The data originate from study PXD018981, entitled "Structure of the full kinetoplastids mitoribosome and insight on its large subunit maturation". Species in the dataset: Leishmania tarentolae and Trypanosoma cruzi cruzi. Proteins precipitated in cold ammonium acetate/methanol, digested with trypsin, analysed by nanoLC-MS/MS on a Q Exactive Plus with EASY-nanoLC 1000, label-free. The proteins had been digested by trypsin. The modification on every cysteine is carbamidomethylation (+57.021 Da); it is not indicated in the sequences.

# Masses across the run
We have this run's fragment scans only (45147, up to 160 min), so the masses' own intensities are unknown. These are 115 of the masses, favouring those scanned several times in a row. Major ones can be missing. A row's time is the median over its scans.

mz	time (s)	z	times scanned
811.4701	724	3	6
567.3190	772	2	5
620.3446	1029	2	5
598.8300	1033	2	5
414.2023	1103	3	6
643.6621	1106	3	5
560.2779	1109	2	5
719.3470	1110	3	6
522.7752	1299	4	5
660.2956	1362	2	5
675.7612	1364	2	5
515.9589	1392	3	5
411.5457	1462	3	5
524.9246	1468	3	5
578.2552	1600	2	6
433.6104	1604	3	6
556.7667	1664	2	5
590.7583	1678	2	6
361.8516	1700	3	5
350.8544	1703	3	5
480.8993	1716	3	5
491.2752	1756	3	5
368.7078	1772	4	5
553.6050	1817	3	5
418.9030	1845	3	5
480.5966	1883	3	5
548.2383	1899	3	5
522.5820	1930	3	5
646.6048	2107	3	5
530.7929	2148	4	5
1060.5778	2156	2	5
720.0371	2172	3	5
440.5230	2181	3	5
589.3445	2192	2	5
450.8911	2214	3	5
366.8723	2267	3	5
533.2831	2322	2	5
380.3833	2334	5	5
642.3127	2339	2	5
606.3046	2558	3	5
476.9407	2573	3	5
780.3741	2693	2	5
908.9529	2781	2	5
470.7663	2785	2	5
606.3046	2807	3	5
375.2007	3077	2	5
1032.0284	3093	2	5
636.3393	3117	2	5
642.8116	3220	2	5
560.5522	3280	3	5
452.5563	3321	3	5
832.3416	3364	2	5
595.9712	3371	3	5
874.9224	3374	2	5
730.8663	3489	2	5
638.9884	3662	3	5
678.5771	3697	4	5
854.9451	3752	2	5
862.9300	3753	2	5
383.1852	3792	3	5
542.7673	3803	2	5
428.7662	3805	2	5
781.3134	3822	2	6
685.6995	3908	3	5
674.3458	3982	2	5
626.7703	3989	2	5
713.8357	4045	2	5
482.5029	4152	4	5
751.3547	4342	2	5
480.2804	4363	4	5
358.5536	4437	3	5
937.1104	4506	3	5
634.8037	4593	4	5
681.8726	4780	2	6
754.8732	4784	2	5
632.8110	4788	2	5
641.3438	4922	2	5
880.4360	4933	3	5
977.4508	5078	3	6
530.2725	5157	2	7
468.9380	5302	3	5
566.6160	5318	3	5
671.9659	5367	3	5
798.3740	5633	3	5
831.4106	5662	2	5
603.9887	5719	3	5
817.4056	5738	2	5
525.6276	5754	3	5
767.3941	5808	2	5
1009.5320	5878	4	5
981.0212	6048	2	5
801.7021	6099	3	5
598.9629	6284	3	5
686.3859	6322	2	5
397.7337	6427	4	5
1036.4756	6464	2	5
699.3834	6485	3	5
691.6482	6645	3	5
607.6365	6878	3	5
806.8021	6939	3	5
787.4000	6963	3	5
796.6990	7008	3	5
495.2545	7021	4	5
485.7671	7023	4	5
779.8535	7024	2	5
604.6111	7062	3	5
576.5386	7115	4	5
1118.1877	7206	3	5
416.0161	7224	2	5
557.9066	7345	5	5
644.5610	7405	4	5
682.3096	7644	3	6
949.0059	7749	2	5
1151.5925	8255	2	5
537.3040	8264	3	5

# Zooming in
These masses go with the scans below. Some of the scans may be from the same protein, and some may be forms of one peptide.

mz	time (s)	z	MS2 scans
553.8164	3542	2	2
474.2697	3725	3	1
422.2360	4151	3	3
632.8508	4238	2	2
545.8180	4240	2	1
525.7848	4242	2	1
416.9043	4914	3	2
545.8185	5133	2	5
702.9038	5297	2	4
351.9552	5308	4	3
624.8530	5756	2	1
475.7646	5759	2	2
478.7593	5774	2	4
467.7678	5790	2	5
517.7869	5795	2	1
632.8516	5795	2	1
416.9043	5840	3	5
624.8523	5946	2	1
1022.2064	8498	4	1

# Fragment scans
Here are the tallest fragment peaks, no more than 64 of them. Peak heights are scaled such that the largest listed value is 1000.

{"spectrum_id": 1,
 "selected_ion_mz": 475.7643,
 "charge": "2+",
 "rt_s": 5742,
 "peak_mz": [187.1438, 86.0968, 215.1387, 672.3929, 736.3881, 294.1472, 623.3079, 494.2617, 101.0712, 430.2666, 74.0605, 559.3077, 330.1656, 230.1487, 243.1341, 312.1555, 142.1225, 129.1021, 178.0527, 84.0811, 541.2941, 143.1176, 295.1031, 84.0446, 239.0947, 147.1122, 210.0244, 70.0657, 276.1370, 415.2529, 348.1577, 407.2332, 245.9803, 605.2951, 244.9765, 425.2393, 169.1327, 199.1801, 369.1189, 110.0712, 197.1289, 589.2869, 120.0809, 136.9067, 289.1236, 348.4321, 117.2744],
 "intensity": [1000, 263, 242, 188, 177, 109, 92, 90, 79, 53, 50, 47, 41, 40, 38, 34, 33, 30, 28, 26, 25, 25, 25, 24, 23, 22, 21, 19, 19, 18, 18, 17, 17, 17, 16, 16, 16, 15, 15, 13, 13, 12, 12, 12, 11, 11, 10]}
Candidate peptides:
- TIIESIM(+15.99)K, 99%
Assignments: 74.0605 is a1+, 84.0446 is E-H2O immonium, 84.0811 is K-NH3 immonium, 86.0968 is L/I immonium, 129.1021 is y1-H2O+, 147.1122 is y1+, 187.1438 is a2+, 197.1289 is b2-H2O+, 215.1387 is b2+, 230.1487 is y2-CH4SO+, 243.1341 is int IE, 276.1370 is y2-H2O+, 294.1472 is y2+, 312.1555 is y5++, 330.1656 is int IES, 348.1577 is int SIM(+15.99), 407.2332 is y3+, 425.2393 is y7++, 430.2666 is y4-CH4SO+, 494.2617 is y4+, 559.3077 is y5-CH4SO+, 605.2951 is y5-H2O+, 623.3079 is y5+, 672.3929 is y6-CH4SO+, 736.3881 is y6+

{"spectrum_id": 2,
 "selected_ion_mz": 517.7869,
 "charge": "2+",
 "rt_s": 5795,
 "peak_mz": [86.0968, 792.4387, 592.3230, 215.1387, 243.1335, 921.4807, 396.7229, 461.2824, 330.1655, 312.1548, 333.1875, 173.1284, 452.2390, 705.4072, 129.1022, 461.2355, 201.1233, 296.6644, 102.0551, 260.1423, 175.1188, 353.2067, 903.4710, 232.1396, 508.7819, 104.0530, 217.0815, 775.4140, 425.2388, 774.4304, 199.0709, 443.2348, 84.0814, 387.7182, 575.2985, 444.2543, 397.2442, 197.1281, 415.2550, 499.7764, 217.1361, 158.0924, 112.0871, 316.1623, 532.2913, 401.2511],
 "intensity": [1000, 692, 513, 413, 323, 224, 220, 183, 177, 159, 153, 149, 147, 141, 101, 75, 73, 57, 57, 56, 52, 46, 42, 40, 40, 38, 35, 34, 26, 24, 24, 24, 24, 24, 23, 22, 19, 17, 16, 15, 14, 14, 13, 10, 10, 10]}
Candidate peptides:
- IESIMKTGR, 99%
Assignments: 84.0814 is K-NH3 immonium, 86.0968 is L/I immonium, 102.0551 is E immonium, 104.0530 is M immonium, 112.0871 is R-NH3 immonium, 158.0924 is y1-NH3+, 173.1284 is int SI-CO, 175.1188 is y1+, 199.0709 is int ES-H2O, 201.1233 is int SI, 215.1387 is a2+, 217.0815 is int ES, 232.1396 is y2+, 243.1335 is b2+, 260.1423 is int MK, 296.6644 is y5++, 312.1548 is b3-H2O+, 316.1623 is y3-NH3+, 330.1655 is b3+, 333.1875 is y3+, 353.2067 is y6++, 387.7182 is y7-H2O++, 396.7229 is y7++, 425.2388 is b4-H2O+, 444.2543 is y4-NH3+, 452.2390 is y8-H2O++, 461.2824 is y4+, 508.7819 is precursor-H2O++, 575.2985 is y5-NH3+, 592.3230 is y5+, 705.4072 is y6+, 774.4304 is y7-H2O+, 775.4140 is y7-NH3+, 792.4387 is y7+, 903.4710 is y8-H2O+, 921.4807 is y8+

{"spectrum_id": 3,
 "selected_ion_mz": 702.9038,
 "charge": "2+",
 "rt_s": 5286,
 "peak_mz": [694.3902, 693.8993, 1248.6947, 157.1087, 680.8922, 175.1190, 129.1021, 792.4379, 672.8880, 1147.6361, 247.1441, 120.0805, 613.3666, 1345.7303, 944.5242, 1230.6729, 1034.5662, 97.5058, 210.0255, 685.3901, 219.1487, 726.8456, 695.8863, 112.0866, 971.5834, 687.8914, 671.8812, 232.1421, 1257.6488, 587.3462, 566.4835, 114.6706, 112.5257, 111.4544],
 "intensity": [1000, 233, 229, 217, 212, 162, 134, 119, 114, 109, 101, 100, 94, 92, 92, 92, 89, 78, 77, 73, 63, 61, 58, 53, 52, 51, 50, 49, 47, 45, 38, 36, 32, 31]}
Against scan 2, the neutral mass is about 370.23 Da heavier. The peaks in common include that scan's y1+, y2+ and y7+. Moved by the same mass: scan 2's b2+ to 613.3666 (b5+ here).
Candidate peptides:
- RTIIESIMKTGR, 99%
Assignments: 112.0866 is R-NH3 immonium, 157.1087 is y1-H2O+, 175.1190 is y1+, 232.1421 is y2+, 613.3666 is b5+, 693.8993 is precursor-H2O++, 694.3902 is precursor-NH3++, 792.4379 is y7+, 944.5242 is b8+, 1034.5662 is y9+, 1147.6361 is y10+, 1230.6729 is b11+, 1248.6947 is y11+

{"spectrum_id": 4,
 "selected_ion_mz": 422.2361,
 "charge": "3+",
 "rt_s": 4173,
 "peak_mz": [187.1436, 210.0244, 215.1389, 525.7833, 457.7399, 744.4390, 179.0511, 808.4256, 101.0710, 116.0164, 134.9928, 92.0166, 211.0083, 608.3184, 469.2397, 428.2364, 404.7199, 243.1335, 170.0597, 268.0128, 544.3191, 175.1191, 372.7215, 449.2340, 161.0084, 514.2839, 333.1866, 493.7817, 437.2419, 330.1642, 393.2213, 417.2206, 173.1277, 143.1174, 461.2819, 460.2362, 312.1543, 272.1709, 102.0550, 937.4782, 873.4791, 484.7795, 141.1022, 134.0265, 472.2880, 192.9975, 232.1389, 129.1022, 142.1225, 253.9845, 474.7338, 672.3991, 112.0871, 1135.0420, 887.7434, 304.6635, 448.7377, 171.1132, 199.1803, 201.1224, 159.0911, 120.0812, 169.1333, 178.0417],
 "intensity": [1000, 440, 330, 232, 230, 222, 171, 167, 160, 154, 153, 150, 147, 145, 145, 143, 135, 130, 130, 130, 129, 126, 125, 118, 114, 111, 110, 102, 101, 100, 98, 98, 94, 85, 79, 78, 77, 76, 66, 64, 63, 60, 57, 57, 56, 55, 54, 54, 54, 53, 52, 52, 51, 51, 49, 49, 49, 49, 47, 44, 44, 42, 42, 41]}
Compared with scan 1, the neutral mass is about 314.17 Da heavier. Shared peaks include scan 1's b2+. Moved by the same mass, divided by the ion's charge: that scan's y1+ to 461.2819 (y4+ here), y2+ to 608.3184 (y5+ here), y4+ to 808.4256 (y7+ here), y5+ to 937.4782 (y8+ here), y5++ to 469.2397 (y8++ here).
Candidate peptides:
- TIIESIM(+15.99)KTGR, 99%
Assignments: 102.0550 is E immonium, 112.0871 is R-NH3 immonium, 175.1191 is y1+, 187.1436 is a2+, 215.1389 is b2+, 232.1389 is y2+, 304.6635 is y5++, 312.1543 is int IES-H2O, 330.1642 is int IES, 333.1866 is y3+, 372.7215 is y7-CH4SO++, 404.7199 is y7++, 437.2419 is y8-CH4SO++, 460.2362 is y8-H2O++, 461.2819 is y4+, 469.2397 is y8++, 493.7817 is y9-CH4SO++, 525.7833 is y9++, 544.3191 is y5-CH4SO+, 608.3184 is y5+, 744.4390 is y7-CH4SO+, 808.4256 is y7+, 873.4791 is y8-CH4SO+, 937.4782 is y8+

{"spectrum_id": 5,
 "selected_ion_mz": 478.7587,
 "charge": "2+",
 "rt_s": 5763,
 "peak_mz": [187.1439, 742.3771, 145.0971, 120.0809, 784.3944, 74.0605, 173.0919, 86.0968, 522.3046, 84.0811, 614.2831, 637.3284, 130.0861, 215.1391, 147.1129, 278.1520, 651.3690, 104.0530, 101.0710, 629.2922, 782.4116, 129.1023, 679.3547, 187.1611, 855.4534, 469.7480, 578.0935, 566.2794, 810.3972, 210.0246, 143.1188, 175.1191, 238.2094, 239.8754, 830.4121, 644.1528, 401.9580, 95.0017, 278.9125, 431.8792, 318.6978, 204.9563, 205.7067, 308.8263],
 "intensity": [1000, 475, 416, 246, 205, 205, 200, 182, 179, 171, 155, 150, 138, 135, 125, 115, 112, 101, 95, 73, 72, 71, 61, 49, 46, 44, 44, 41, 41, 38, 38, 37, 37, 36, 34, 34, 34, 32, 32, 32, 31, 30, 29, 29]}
Against scan 1, this peptide measures about 5.99 Da heavier. Shared peaks include scan 1's b2+ and y1+. Shifted by that mass: that scan's y5+ to 629.2922, y6+ to 742.3771.
Candidate peptides:
- TIIESIMK + a sodium ion in place of a proton (+21.982 Da) (site open), 90%
Assignments: 74.0605 is a1+, 84.0811 is K-NH3 immonium, 86.0968 is L/I immonium, 104.0530 is M immonium, 129.1023 is y1-H2O+, 130.0861 is y1-NH3+, 147.1129 is y1+, 187.1439 is a2+, 215.1391 is b2+, 278.1520 is y2+, 469.7480 is precursor-H2O++, 566.2794 is b5+, 629.2922 is y5+, 651.3690 is a6+, 679.3547 is b6+, 742.3771 is y6+, 782.4116 is a7+, 810.3972 is b7+, 855.4534 is y7+

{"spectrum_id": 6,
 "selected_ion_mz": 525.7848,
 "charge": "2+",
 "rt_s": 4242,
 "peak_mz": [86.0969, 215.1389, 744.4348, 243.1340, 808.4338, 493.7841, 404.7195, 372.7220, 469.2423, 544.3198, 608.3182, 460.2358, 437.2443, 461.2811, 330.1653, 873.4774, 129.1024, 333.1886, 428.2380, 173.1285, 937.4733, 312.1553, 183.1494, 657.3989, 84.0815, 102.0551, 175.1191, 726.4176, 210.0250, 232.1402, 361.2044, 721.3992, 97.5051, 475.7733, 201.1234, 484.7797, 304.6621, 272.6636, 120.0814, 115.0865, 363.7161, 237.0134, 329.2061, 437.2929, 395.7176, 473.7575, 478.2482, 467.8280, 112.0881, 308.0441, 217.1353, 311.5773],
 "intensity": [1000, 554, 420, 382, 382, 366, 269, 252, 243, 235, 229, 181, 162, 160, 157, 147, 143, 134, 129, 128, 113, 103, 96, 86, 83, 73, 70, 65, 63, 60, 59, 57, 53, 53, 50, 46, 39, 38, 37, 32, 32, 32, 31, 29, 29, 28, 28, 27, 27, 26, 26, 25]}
Against scan 2, the neutral mass is about 16.00 Da heavier. Recurring here: scan 2's b2+, b3+, y1+, y2+, y3+ and y4+. Moved by the same mass, divided by the ion's charge: that scan's y5+ to 608.3182, y5++ to 304.6621, y6+ to 721.3992, y6++ to 361.2044, y7+ to 808.4338.
Candidate peptides:
- IESIM(+15.99)KTGR, 99%
Assignments: 84.0815 is K-NH3 immonium, 86.0969 is L/I immonium, 102.0551 is E immonium, 112.0881 is R-NH3 immonium, 173.1285 is int SI-CO, 175.1191 is y1+, 201.1234 is int SI, 215.1389 is a2+, 232.1402 is y2+, 243.1340 is b2+, 272.6636 is y5-CH4SO++, 304.6621 is y5++, 312.1553 is b3-H2O+, 329.2061 is y6-CH4SO++, 330.1653 is b3+, 333.1886 is y3+, 361.2044 is y6++, 372.7220 is y7-CH4SO++, 395.7176 is y7-H2O++, 404.7195 is y7++, 437.2443 is y8-CH4SO++, 460.2358 is y8-H2O++, 461.2811 is y4+, 469.2423 is y8++, 493.7841 is precursor-CH4SO++, 544.3198 is y5-CH4SO+, 608.3182 is y5+, 657.3989 is y6-CH4SO+, 721.3992 is y6+, 744.4348 is y7-CH4SO+, 808.4338 is y7+, 873.4774 is y8-CH4SO+, 937.4733 is y8+

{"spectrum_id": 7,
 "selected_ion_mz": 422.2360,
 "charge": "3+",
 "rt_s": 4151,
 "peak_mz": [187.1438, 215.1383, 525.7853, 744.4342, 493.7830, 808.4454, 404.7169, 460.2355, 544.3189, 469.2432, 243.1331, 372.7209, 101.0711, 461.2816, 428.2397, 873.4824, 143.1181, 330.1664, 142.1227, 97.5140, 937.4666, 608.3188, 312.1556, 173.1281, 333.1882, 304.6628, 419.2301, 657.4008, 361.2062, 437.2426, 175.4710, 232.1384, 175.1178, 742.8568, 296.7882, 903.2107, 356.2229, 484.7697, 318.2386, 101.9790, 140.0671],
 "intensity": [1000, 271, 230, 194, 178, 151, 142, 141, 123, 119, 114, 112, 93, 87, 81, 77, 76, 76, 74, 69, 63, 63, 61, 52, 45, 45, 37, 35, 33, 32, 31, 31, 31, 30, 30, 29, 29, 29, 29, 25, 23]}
The same precursor as scan 4 and at about the same time. Recurring here: scan 4's y3+, y4+, y5+, y5++, y7++, y8+, y8++ and y9++.
Candidate peptides:
- TIIESIM(+15.99)KTGR, 99%
Assignments: 175.1178 is y1+, 187.1438 is a2+, 215.1383 is b2+, 232.1384 is y2+, 243.1331 is int IE, 304.6628 is y5++, 312.1556 is int IES-H2O, 330.1664 is int IES, 333.1882 is y3+, 361.2062 is y6++, 372.7209 is y7-CH4SO++, 404.7169 is y7++, 437.2426 is y8-CH4SO++, 460.2355 is y8-H2O++, 461.2816 is y4+, 469.2432 is y8++, 493.7830 is y9-CH4SO++, 525.7853 is y9++, 544.3189 is y5-CH4SO+, 608.3188 is y5+, 657.4008 is y6-CH4SO+, 744.4342 is y7-CH4SO+, 808.4454 is y7+, 873.4824 is y8-CH4SO+, 937.4666 is y8+

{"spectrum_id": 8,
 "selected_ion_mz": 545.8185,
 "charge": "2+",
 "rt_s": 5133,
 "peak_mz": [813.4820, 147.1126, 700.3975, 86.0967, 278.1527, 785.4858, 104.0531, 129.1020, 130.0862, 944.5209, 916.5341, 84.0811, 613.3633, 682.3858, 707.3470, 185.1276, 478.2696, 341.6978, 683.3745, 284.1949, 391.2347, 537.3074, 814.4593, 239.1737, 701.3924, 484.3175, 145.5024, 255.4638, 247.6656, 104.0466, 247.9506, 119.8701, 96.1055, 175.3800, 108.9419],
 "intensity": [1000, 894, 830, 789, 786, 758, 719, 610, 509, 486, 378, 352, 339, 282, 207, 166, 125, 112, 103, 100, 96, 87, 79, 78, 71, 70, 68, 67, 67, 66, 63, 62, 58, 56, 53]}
Relative to scan 3, the neutral mass is about 314.17 Da lighter. The peaks in common include that scan's b5+ and b8+. Shifted by that mass: that scan's y7+ to 478.2696 (y4+ here).
Candidate peptides:
- RTIIESIMK, 99%
Assignments: 84.0811 is K-NH3 immonium, 86.0967 is L/I immonium, 104.0531 is M immonium, 129.1020 is y1-H2O+, 130.0862 is y1-NH3+, 147.1126 is y1+, 278.1527 is y2+, 341.6978 is b6-H2O++, 391.2347 is y3+, 478.2696 is y4+, 537.3074 is precursor-NH3++, 613.3633 is b5+, 682.3858 is b6-H2O+, 683.3745 is b6-NH3+, 700.3975 is b6+, 785.4858 is a7+, 813.4820 is b7+, 944.5209 is b8+

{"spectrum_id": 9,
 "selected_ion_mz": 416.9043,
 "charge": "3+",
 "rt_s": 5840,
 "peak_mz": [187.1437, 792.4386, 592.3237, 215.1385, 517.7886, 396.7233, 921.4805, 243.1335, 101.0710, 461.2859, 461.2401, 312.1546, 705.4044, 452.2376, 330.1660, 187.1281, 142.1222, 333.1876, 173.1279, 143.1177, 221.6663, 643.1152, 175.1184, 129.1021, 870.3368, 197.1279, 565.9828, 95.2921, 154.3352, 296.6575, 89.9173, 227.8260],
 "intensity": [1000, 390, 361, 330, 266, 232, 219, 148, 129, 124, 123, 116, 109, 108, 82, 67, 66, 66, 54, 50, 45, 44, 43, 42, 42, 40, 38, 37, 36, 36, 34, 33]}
Compared with scan 7, the neutral mass is about 16.00 Da lighter. Shared peaks include that scan's b2+, y1+, y3+ and y4+. Shifted by that mass, divided by the ion's charge: scan 7's y5+ to 592.3237, y7+ to 792.4386, y7++ to 396.7233, y8+ to 921.4805, y8++ to 461.2401.
Candidate peptides:
- TIIESIMKTGR, 99%
Assignments: 175.1184 is y1+, 187.1437 is a2+, 197.1279 is b2-H2O+, 215.1385 is b2+, 243.1335 is int IE, 312.1546 is int IES-H2O, 330.1660 is int IES, 333.1876 is y3+, 396.7233 is y7++, 452.2376 is y8-H2O++, 461.2401 is y8++, 461.2859 is y4+, 517.7886 is y9++, 592.3237 is y5+, 705.4044 is y6+, 792.4386 is y7+, 921.4805 is y8+

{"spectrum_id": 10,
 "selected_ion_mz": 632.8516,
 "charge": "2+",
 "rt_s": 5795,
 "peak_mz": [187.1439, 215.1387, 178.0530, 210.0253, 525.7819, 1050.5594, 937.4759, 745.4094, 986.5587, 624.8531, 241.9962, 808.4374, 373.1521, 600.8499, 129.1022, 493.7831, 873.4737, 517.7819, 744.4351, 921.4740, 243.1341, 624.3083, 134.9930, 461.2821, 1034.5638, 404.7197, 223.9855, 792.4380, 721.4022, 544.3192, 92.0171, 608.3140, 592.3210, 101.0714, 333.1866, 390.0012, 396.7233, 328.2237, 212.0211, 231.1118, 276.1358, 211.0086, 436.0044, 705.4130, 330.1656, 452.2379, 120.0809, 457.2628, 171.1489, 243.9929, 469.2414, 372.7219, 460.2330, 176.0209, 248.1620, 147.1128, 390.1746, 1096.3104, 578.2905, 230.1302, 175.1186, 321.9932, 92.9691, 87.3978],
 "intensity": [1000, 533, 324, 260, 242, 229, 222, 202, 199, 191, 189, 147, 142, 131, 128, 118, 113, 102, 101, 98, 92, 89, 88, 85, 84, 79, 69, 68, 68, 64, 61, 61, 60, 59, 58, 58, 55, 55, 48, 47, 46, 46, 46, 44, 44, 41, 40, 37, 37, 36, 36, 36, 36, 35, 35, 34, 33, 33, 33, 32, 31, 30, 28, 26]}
Same neutral mass as scan 4, in a different charge state, but 27 min later. The peaks in common include scan 4's y3+, y4+, y5+, y7+, y7++, y8+, y8++ and y9++.
Candidate peptides:
- TIIESIM(+15.99)KTGR, 99%
Assignments: 175.1186 is y1+, 187.1439 is a2+, 215.1387 is b2+, 243.1341 is int IE, 276.1358 is int M(+15.99)K, 328.2237 is b3+, 330.1656 is int IES, 333.1866 is y3+, 372.7219 is y7-CH4SO++, 404.7197 is y7++, 457.2628 is b4+, 460.2330 is y8-H2O++, 461.2821 is y4+, 469.2414 is y8++, 493.7831 is y9-CH4SO++, 525.7819 is y9++, 544.3192 is y5-CH4SO+, 600.8499 is precursor-CH4SO++, 608.3140 is y5+, 721.4022 is y6+, 744.4351 is y7-CH4SO+, 808.4374 is y7+, 873.4737 is y8-CH4SO+, 937.4759 is y8+, 986.5587 is y9-CH4SO+, 1050.5594 is y9+

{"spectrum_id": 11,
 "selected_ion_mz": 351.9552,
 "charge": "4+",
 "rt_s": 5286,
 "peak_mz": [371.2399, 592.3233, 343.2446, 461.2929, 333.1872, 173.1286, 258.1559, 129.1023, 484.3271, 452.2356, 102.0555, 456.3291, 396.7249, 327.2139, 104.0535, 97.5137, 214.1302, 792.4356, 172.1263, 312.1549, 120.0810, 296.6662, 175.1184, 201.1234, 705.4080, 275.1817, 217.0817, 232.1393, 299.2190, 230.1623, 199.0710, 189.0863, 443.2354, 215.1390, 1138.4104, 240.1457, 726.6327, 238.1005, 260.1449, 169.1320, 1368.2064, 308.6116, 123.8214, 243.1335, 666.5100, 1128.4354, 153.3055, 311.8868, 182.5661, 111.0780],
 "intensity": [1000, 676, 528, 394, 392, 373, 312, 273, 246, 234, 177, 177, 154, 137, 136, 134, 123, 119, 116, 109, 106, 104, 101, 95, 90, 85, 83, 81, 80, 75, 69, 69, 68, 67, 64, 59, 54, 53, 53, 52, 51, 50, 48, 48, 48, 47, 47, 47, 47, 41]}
The same neutral mass as scan 3, at another charge and at about the same time. Shared peaks include scan 3's y1+, y2+ and y7+.
Candidate peptides:
- RTIIESIMKTGR, 99%
Assignments: 102.0555 is E immonium, 104.0535 is M immonium, 173.1286 is int SI-CO, 175.1184 is y1+, 189.0863 is int ES-CO, 199.0710 is int ES-H2O, 201.1234 is int SI, 214.1302 is y2-H2O+, 215.1390 is int TI, 217.0817 is int ES, 230.1623 is a2+, 232.1393 is y2+, 240.1457 is b2-H2O+, 243.1335 is int IE, 258.1559 is b2+, 260.1449 is int MK, 296.6662 is y5++, 333.1872 is y3+, 343.2446 is a3+, 371.2399 is b3+, 396.7249 is y7++, 452.2356 is y8-H2O++, 456.3291 is a4+, 484.3271 is b4+, 592.3233 is y5+, 705.4080 is y6+, 792.4356 is y7+

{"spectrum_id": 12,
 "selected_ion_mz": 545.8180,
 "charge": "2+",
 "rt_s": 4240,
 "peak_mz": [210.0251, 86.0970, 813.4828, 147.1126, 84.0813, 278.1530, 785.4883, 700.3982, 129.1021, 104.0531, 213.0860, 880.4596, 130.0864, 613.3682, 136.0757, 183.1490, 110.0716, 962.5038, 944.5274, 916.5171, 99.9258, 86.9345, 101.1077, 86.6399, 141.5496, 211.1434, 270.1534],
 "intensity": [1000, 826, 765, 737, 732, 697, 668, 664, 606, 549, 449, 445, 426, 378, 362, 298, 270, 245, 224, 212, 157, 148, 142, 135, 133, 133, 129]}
The same precursor as scan 8, but 15 min earlier. Recurring here: scan 8's b5+, b6+, b7+, b8+, y1+ and y2+.
Candidate peptides:
- RTIIESIMK, 98%
Assignments: 84.0813 is K-NH3 immonium, 86.0970 is L/I immonium, 101.1077 is K immonium, 104.0531 is M immonium, 129.1021 is y1-H2O+, 130.0864 is y1-NH3+, 147.1126 is y1+, 278.1530 is y2+, 613.3682 is b5+, 700.3982 is b6+, 785.4883 is a7+, 813.4828 is b7+, 916.5171 is y8-H2O+, 944.5274 is b8+

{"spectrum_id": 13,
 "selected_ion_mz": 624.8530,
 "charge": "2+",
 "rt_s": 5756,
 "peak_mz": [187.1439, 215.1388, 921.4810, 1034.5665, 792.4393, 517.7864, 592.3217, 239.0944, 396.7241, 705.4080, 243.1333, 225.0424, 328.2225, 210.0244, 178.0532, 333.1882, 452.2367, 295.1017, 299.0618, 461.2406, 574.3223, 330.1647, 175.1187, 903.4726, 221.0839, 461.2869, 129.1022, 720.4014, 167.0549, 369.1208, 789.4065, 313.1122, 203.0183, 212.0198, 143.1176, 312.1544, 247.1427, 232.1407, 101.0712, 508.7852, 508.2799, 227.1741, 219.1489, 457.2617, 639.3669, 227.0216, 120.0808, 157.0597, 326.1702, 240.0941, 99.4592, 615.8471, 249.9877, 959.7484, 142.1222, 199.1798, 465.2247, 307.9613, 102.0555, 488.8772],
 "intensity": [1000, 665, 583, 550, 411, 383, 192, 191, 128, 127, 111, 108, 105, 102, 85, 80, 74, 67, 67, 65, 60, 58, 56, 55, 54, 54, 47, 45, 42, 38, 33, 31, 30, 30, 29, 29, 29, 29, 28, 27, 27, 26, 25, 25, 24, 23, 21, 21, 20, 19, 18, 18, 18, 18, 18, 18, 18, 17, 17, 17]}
The same neutral mass as scan 9, in a different charge state. The peaks in common include scan 9's y4+, y5+, y6+, y7+, y7++, y8+, y8++ and y9++.
Candidate peptides:
- TIIESIMKTGR, 99%
Assignments: 102.0555 is E immonium, 175.1187 is y1+, 187.1439 is a2+, 199.1798 is int II-CO, 215.1388 is b2+, 227.1741 is int II, 232.1407 is y2+, 243.1333 is int IE, 312.1544 is int IES-H2O, 328.2225 is b3+, 330.1647 is int IES, 333.1882 is y3+, 396.7241 is y7++, 452.2367 is y8-H2O++, 457.2617 is b4+, 461.2406 is y8++, 461.2869 is y4+, 508.7852 is y9-H2O++, 517.7864 is y9++, 574.3223 is y10++, 592.3217 is y5+, 615.8471 is precursor-H2O++, 639.3669 is b6-H2O+, 705.4080 is y6+, 792.4393 is y7+, 903.4726 is y8-H2O+, 921.4810 is y8+, 1034.5665 is y9+

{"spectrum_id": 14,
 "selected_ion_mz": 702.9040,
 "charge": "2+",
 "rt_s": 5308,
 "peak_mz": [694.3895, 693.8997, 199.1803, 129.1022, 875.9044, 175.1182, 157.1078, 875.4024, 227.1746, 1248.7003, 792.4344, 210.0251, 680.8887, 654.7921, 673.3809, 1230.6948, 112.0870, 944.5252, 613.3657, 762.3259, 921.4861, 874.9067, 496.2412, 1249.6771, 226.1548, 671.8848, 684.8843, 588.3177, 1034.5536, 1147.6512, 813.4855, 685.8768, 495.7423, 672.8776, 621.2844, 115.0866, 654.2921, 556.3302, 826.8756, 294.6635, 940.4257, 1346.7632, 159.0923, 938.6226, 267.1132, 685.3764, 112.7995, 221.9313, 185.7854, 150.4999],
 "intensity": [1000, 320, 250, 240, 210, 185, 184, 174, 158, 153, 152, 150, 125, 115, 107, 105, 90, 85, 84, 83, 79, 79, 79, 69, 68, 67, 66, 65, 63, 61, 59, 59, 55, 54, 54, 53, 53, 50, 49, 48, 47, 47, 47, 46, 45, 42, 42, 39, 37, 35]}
The same precursor as scan 3 and at about the same time. The peaks in common include scan 3's b5+, b8+, b11+, y1+, y7+, y9+, y10+ and y11+.
Candidate peptides:
- RTIIESIMKTGR, 99%
Assignments: 112.0870 is R-NH3 immonium, 157.1078 is y1-H2O+, 175.1182 is y1+, 199.1803 is int II-CO, 227.1746 is int II, 613.3657 is b5+, 693.8997 is precursor-H2O++, 694.3895 is precursor-NH3++, 792.4344 is y7+, 813.4855 is b7+, 921.4861 is y8+, 944.5252 is b8+, 1034.5536 is y9+, 1147.6512 is y10+, 1230.6948 is b11+, 1248.7003 is y11+

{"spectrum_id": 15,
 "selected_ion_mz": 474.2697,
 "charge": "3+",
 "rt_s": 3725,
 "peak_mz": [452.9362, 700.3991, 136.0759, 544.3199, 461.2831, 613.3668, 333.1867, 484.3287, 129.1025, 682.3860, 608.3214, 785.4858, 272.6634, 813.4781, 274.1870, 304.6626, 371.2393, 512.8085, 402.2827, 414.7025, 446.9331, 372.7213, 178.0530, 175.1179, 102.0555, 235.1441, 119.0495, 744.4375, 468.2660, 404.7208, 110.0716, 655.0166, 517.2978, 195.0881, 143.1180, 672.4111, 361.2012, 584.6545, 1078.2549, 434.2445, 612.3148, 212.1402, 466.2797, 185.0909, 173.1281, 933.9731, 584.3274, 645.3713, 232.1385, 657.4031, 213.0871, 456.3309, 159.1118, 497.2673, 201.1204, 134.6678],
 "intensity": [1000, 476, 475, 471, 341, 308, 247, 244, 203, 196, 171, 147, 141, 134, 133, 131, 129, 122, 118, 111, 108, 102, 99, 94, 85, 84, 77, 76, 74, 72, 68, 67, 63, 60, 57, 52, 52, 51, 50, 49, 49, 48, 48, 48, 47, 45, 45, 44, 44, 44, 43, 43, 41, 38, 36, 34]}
Relative to scan 14, the neutral mass is about 15.99 Da heavier. Recurring here: scan 14's b5+, b7+ and y1+.
Candidate peptides:
- RTIIESIM(+15.99)KTGR, 99%
Assignments: 102.0555 is E immonium, 175.1179 is y1+, 232.1385 is y2+, 272.6634 is y5-CH4SO++, 304.6626 is y5++, 333.1867 is y3+, 361.2012 is y6++, 371.2393 is b3+, 372.7213 is y7-CH4SO++, 404.7208 is y7++, 452.9362 is precursor-CH4SO+++, 456.3309 is a4+, 461.2831 is y4+, 468.2660 is precursor-H2O+++, 484.3287 is b4+, 544.3199 is y5-CH4SO+, 608.3214 is y5+, 613.3668 is b5+, 657.4031 is y6-CH4SO+, 682.3860 is b6-H2O+, 700.3991 is b6+, 744.4375 is y7-CH4SO+, 785.4858 is a7+, 813.4781 is b7+

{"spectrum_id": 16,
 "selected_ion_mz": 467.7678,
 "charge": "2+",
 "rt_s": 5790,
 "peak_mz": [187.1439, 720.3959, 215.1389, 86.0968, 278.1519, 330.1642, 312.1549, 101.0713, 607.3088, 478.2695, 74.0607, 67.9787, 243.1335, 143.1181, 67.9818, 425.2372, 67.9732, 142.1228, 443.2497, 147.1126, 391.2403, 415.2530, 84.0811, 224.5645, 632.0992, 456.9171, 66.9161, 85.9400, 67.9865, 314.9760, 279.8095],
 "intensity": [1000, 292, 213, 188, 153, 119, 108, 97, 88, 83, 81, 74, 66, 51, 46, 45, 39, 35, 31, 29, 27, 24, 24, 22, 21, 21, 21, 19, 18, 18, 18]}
Relative to scan 1, this peptide measures about 15.99 Da lighter. Shared peaks include that scan's b2+ and y1+. Moved by the same mass: that scan's y2+ to 278.1519, y3+ to 391.2403, y4+ to 478.2695, y5+ to 607.3088, y6+ to 720.3959.
Candidate peptides:
- TIIESIMK, 99%
Assignments: 74.0607 is a1+, 84.0811 is K-NH3 immonium, 86.0968 is L/I immonium, 147.1126 is y1+, 187.1439 is a2+, 215.1389 is b2+, 243.1335 is int IE, 278.1519 is y2+, 312.1549 is int IES-H2O, 330.1642 is int IES, 391.2403 is y3+, 443.2497 is int IIES, 478.2695 is y4+, 607.3088 is y5+, 720.3959 is y6+

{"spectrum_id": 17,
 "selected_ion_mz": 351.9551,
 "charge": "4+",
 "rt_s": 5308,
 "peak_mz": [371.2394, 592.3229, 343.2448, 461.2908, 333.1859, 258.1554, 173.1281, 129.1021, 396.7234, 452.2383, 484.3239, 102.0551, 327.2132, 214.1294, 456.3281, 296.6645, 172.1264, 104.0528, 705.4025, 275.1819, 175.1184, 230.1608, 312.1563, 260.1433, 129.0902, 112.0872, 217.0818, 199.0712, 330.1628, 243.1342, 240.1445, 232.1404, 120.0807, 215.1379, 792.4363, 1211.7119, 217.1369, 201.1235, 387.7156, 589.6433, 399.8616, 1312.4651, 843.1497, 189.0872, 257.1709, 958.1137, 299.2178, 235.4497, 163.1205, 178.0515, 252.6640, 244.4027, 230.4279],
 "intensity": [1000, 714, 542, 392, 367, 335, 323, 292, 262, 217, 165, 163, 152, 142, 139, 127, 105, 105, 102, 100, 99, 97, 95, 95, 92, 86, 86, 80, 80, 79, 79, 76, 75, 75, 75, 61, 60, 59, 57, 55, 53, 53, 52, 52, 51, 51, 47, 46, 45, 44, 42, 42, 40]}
The same precursor as scan 11 and at about the same time. The peaks in common include scan 11's y1+, y2+, y3+, y5+, y5++, y6+, y7+ and y7++.
Candidate peptides:
- RTIIESIMKTGR, 99%
Assignments: 102.0551 is E immonium, 104.0528 is M immonium, 112.0872 is R-NH3 immonium, 173.1281 is int SI-CO, 175.1184 is y1+, 189.0872 is int ES-CO, 199.0712 is int ES-H2O, 201.1235 is int SI, 214.1294 is y2-H2O+, 215.1379 is int TI, 217.0818 is int ES, 230.1608 is a2+, 232.1404 is y2+, 240.1445 is b2-H2O+, 243.1342 is int IE, 258.1554 is b2+, 260.1433 is int MK, 296.6645 is y5++, 312.1563 is int IES-H2O, 330.1628 is int IES, 333.1859 is y3+, 343.2448 is a3+, 371.2394 is b3+, 387.7156 is y7-H2O++, 396.7234 is y7++, 452.2383 is y8-H2O++, 456.3281 is a4+, 484.3239 is b4+, 592.3229 is y5+, 705.4025 is y6+, 792.4363 is y7+

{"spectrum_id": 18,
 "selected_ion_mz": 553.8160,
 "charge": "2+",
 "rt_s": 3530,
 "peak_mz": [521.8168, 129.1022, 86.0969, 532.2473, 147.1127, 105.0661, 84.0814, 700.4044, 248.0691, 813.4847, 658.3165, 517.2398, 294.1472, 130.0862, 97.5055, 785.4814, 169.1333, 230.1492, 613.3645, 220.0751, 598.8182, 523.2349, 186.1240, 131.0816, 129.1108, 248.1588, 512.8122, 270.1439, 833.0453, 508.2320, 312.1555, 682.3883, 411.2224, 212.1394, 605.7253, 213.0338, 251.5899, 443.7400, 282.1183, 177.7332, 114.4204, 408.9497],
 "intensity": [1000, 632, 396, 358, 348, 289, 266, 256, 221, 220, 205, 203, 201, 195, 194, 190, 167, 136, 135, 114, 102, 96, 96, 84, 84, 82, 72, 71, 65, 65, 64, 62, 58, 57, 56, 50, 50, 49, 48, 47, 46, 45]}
Against scan 8, the neutral mass is about 16.00 Da heavier. The peaks in common include that scan's b5+, b6+, b7+ and y1+. Shifted by that mass: that scan's y2+ to 294.1472.
Candidate peptides:
- RTIIESIM(+15.99)K, 99%
Assignments: 84.0814 is K-NH3 immonium, 86.0969 is L/I immonium, 129.1022 is y1-H2O+, 130.0862 is y1-NH3+, 147.1127 is y1+, 230.1492 is y2-CH4SO+, 294.1472 is y2+, 312.1555 is y5++, 521.8168 is precursor-CH4SO++, 613.3645 is b5+, 682.3883 is b6-H2O+, 700.4044 is b6+, 785.4814 is a7+, 813.4847 is b7+

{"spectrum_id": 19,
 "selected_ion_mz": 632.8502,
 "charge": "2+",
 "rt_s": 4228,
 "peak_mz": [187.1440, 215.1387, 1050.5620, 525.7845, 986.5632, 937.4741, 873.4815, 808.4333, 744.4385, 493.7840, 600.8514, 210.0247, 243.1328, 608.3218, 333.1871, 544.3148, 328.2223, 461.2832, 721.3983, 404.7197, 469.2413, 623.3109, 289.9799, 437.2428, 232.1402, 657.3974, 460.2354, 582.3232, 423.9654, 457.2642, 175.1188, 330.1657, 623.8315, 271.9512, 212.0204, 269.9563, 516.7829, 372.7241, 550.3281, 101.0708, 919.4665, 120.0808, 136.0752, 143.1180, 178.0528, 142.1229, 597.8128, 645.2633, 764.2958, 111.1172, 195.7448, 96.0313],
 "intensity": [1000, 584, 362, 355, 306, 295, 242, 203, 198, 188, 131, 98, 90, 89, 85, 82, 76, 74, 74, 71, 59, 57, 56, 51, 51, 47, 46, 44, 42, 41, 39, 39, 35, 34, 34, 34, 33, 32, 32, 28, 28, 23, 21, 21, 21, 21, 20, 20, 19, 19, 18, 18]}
Same neutral mass as scan 7, at another charge. Recurring here: that scan's y3+, y4+, y5+, y7+, y7++, y8+, y8++ and y9++.
Candidate peptides:
- TIIESIM(+15.99)KTGR, 99%
Assignments: 175.1188 is y1+, 187.1440 is a2+, 215.1387 is b2+, 232.1402 is y2+, 243.1328 is int IE, 328.2223 is b3+, 330.1657 is int IES, 333.1871 is y3+, 372.7241 is y7-CH4SO++, 404.7197 is y7++, 437.2428 is y8-CH4SO++, 457.2642 is b4+, 460.2354 is y8-H2O++, 461.2832 is y4+, 469.2413 is y8++, 493.7840 is y9-CH4SO++, 516.7829 is y9-H2O++, 525.7845 is y9++, 550.3281 is y10-CH4SO++, 582.3232 is y10++, 600.8514 is precursor-CH4SO++, 608.3218 is y5+, 721.3983 is y6+, 744.4385 is y7-CH4SO+, 808.4333 is y7+, 873.4815 is y8-CH4SO+, 919.4665 is y8-H2O+, 937.4741 is y8+, 986.5632 is y9-CH4SO+, 1050.5620 is y9+

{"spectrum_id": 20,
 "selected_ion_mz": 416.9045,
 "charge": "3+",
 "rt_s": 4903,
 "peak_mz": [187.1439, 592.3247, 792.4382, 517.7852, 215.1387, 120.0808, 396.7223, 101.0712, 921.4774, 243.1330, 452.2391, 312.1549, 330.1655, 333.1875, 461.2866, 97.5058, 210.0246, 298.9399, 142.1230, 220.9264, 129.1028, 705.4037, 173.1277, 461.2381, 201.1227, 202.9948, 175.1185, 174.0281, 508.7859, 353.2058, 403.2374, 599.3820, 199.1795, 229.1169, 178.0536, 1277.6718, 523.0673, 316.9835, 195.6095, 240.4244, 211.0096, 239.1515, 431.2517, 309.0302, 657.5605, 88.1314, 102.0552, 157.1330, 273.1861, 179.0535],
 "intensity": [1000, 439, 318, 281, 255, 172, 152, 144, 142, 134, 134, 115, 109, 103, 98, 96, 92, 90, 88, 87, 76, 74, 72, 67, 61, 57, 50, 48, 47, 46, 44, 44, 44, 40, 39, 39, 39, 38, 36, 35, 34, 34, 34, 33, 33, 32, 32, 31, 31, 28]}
The same neutral mass as scan 13, at another charge, but 14 min earlier. Recurring here: that scan's y4+, y5+, y6+, y7+, y7++, y8+, y8++ and y9++.
Candidate peptides:
- TIIESIMKTGR, 99%
Assignments: 102.0552 is E immonium, 173.1277 is int SI-CO, 175.1185 is y1+, 187.1439 is a2+, 201.1227 is int SI, 215.1387 is b2+, 243.1330 is int IE, 312.1549 is int IES-H2O, 330.1655 is int IES, 333.1875 is y3+, 353.2058 is y6++, 396.7223 is y7++, 452.2391 is y8-H2O++, 461.2381 is y8++, 461.2866 is y4+, 508.7859 is y9-H2O++, 517.7852 is y9++, 592.3247 is y5+, 705.4037 is y6+, 792.4382 is y7+, 921.4774 is y8+

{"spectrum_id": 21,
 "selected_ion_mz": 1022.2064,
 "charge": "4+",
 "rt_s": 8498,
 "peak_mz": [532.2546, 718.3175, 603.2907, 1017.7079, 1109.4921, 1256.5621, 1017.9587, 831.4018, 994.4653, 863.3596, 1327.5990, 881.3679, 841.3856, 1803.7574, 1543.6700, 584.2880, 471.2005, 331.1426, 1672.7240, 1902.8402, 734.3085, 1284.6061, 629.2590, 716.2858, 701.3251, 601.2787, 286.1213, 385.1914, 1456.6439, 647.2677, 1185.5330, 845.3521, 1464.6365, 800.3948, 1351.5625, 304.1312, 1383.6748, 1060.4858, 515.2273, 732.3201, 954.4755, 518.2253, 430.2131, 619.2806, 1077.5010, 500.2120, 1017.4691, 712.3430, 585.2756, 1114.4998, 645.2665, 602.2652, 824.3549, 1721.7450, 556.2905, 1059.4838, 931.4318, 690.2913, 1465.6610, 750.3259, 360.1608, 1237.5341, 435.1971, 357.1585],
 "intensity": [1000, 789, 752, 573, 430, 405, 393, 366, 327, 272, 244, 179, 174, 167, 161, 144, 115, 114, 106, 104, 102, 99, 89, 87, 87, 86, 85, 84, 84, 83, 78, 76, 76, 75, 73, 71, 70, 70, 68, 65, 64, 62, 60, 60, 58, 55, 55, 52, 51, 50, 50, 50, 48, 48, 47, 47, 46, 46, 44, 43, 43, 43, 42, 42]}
Candidate peptides:
- AMTVDESFPVCNIGAEICAVVM(+15.99)ESEAFDYLDAPMER picked at isotope +3, 99%
Assignments: 286.1213 is b3-H2O+, 304.1312 is b3+, 331.1426 is int CAV, 357.1585 is int PVC, 385.1914 is b4-H2O+, 430.2131 is int CAVV, 435.1971 is y3+, 471.2005 is int PVCN, 500.2120 is b5-H2O+, 515.2273 is y4-NH3+, 518.2253 is b5+, 532.2546 is y4+, 584.2880 is int PVCNI, 585.2756 is y5-H2O+, 603.2907 is y5+, 629.2590 is b6-H2O+, 647.2677 is b6+, 716.2858 is b7-H2O+, 718.3175 is y6+, 734.3085 is b7+, 831.4018 is y7+, 863.3596 is b8-H2O+, 881.3679 is b8+, 994.4653 is y8+, 1059.4838 is b10-H2O+, 1060.4858 is b10-H2O+ 13C, 1077.5010 is b10+, 1109.4921 is y9+, 1237.5341 is b11+, 1256.5621 is y10+, 1327.5990 is y11+, 1351.5625 is b12+, 1456.6439 is y12+, 1464.6365 is b13+, 1543.6700 is y13+, 1672.7240 is y14+, 1721.7450 is b16+

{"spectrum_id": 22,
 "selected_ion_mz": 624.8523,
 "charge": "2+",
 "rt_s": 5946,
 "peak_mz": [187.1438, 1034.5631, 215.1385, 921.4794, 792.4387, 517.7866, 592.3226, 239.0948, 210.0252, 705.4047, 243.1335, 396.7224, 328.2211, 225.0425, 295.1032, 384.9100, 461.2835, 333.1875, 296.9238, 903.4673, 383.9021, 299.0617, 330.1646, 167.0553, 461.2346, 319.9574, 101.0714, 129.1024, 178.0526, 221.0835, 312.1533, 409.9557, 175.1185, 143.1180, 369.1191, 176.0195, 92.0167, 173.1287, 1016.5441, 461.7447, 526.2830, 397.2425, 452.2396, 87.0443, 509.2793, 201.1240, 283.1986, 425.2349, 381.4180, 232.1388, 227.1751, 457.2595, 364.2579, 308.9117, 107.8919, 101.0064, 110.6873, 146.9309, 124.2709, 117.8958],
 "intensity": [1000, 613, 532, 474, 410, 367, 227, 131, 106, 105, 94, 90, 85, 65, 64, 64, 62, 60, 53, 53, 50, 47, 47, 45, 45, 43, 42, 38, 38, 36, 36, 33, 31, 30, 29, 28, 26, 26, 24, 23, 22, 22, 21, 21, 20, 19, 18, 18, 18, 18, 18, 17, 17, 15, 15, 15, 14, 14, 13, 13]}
The same neutral mass as scan 9, at another charge, but 2 min later. Shared peaks include scan 9's y3+, y4+, y5+, y6+, y7+, y7++, y8+ and y9++.
Candidate peptides:
- TIIESIMKTGR, 99%
Assignments: 173.1287 is int SI-CO, 175.1185 is y1+, 187.1438 is a2+, 201.1240 is int SI, 215.1385 is b2+, 227.1751 is int II, 232.1388 is y2+, 243.1335 is int IE, 312.1533 is int IES-H2O, 328.2211 is b3+, 330.1646 is int IES, 333.1875 is y3+, 396.7224 is y7++, 452.2396 is y8-H2O++, 457.2595 is b4+, 461.2835 is y4+, 509.2793 is b9++, 517.7866 is y9++, 526.2830 is b5-H2O+, 592.3226 is y5+, 705.4047 is y6+, 792.4387 is y7+, 903.4673 is y8-H2O+, 921.4794 is y8+, 1016.5441 is y9-H2O+, 1034.5631 is y9+

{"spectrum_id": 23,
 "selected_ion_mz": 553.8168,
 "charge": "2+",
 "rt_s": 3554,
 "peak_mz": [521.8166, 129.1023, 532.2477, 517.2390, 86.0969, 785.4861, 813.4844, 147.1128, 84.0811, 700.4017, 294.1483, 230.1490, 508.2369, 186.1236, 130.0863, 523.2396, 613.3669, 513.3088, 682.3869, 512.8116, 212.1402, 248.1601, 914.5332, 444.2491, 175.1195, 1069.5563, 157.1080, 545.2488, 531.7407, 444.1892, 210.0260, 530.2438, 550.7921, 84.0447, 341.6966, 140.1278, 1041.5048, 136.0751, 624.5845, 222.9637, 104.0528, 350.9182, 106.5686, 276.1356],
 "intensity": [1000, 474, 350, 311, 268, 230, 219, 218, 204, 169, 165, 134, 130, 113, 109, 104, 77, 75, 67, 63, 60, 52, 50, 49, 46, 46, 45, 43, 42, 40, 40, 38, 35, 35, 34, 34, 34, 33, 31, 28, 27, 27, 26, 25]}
The same precursor as scan 18 and at about the same time. The peaks in common include scan 18's b5+, b6+, b7+, y1+ and y2+.
Candidate peptides:
- RTIIESIM(+15.99)K, 99%
Assignments: 84.0447 is E-H2O immonium, 84.0811 is K-NH3 immonium, 86.0969 is L/I immonium, 104.0528 is M immonium, 129.1023 is y1-H2O+, 130.0863 is y1-NH3+, 147.1128 is y1+, 230.1490 is y2-CH4SO+, 276.1356 is y2-H2O+, 294.1483 is y2+, 341.6966 is b6-H2O++, 521.8166 is precursor-CH4SO++, 613.3669 is b5+, 682.3869 is b6-H2O+, 700.4017 is b6+, 785.4861 is a7+, 813.4844 is b7+

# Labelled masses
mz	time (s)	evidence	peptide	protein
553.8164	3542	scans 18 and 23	RTIIESIM(+15.99)K	Pyruvate dehydrogenase E1 component subunit beta (A0A2V2XA32)
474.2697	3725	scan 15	RTIIESIM(+15.99)KTGR	Pyruvate dehydrogenase E1 component subunit beta (A0A2V2XA32)
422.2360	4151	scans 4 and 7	TIIESIM(+15.99)KTGR	Pyruvate dehydrogenase E1 component subunit beta (A0A2V2XA32)
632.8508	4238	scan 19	TIIESIM(+15.99)KTGR	Pyruvate dehydrogenase E1 component subunit beta (A0A2V2XA32)
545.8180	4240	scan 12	RTIIESIMK	Pyruvate dehydrogenase E1 component subunit beta (A0A2V2XA32)
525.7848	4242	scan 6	IESIM(+15.99)KTGR	Pyruvate dehydrogenase E1 component subunit beta (A0A2V2XA32)
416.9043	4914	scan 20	TIIESIMKTGR	Pyruvate dehydrogenase E1 component subunit beta (A0A2V2XA32)
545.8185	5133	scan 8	RTIIESIMK	Pyruvate dehydrogenase E1 component subunit beta (A0A2V2XA32)
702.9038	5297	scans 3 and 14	RTIIESIMKTGR	Pyruvate dehydrogenase E1 component subunit beta (A0A2V2XA32)
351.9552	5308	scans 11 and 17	RTIIESIMKTGR	Pyruvate dehydrogenase E1 component subunit beta (A0A2V2XA32)
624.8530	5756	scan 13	TIIESIMKTGR	Pyruvate dehydrogenase E1 component subunit beta (A0A2V2XA32)
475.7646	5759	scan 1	TIIESIM(+15.99)K	Pyruvate dehydrogenase E1 component subunit beta (A0A2V2XA32)
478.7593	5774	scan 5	TIIESIMK and a sodium ion in place of a proton (+21.982 Da), position not fixed by the fragments	Pyruvate dehydrogenase E1 component subunit beta (A0A2V2XA32)
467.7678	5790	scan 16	TIIESIMK	Pyruvate dehydrogenase E1 component subunit beta (A0A2V2XA32)
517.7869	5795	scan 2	IESIMKTGR	Pyruvate dehydrogenase E1 component subunit beta (A0A2V2XA32)
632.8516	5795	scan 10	TIIESIM(+15.99)KTGR	Pyruvate dehydrogenase E1 component subunit beta (A0A2V2XA32)
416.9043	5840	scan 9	TIIESIMKTGR	Pyruvate dehydrogenase E1 component subunit beta (A0A2V2XA32)
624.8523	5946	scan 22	TIIESIMKTGR	Pyruvate dehydrogenase E1 component subunit beta (A0A2V2XA32)
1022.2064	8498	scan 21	AMTVDESFPVCNIGAEICAVVM(+15.99)ESEAFDYLDAPMER picked at isotope +3	Pyruvate dehydrogenase E1 component subunit beta (A0A2V2XA32)

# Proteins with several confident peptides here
- Scans 1, 2, 3, 4, 5, 6, 7, 8, 9, 10, 11, 12, 13, 14, 15, 16, 17, 18, 19, 20, 21, 22 and 23: 6 peptides of Pyruvate dehydrogenase E1 component subunit beta (C3747_20g79, A0A2V2XA32, Trypanosoma cruzi). These scans cover residues 266-313 of its 347 residues.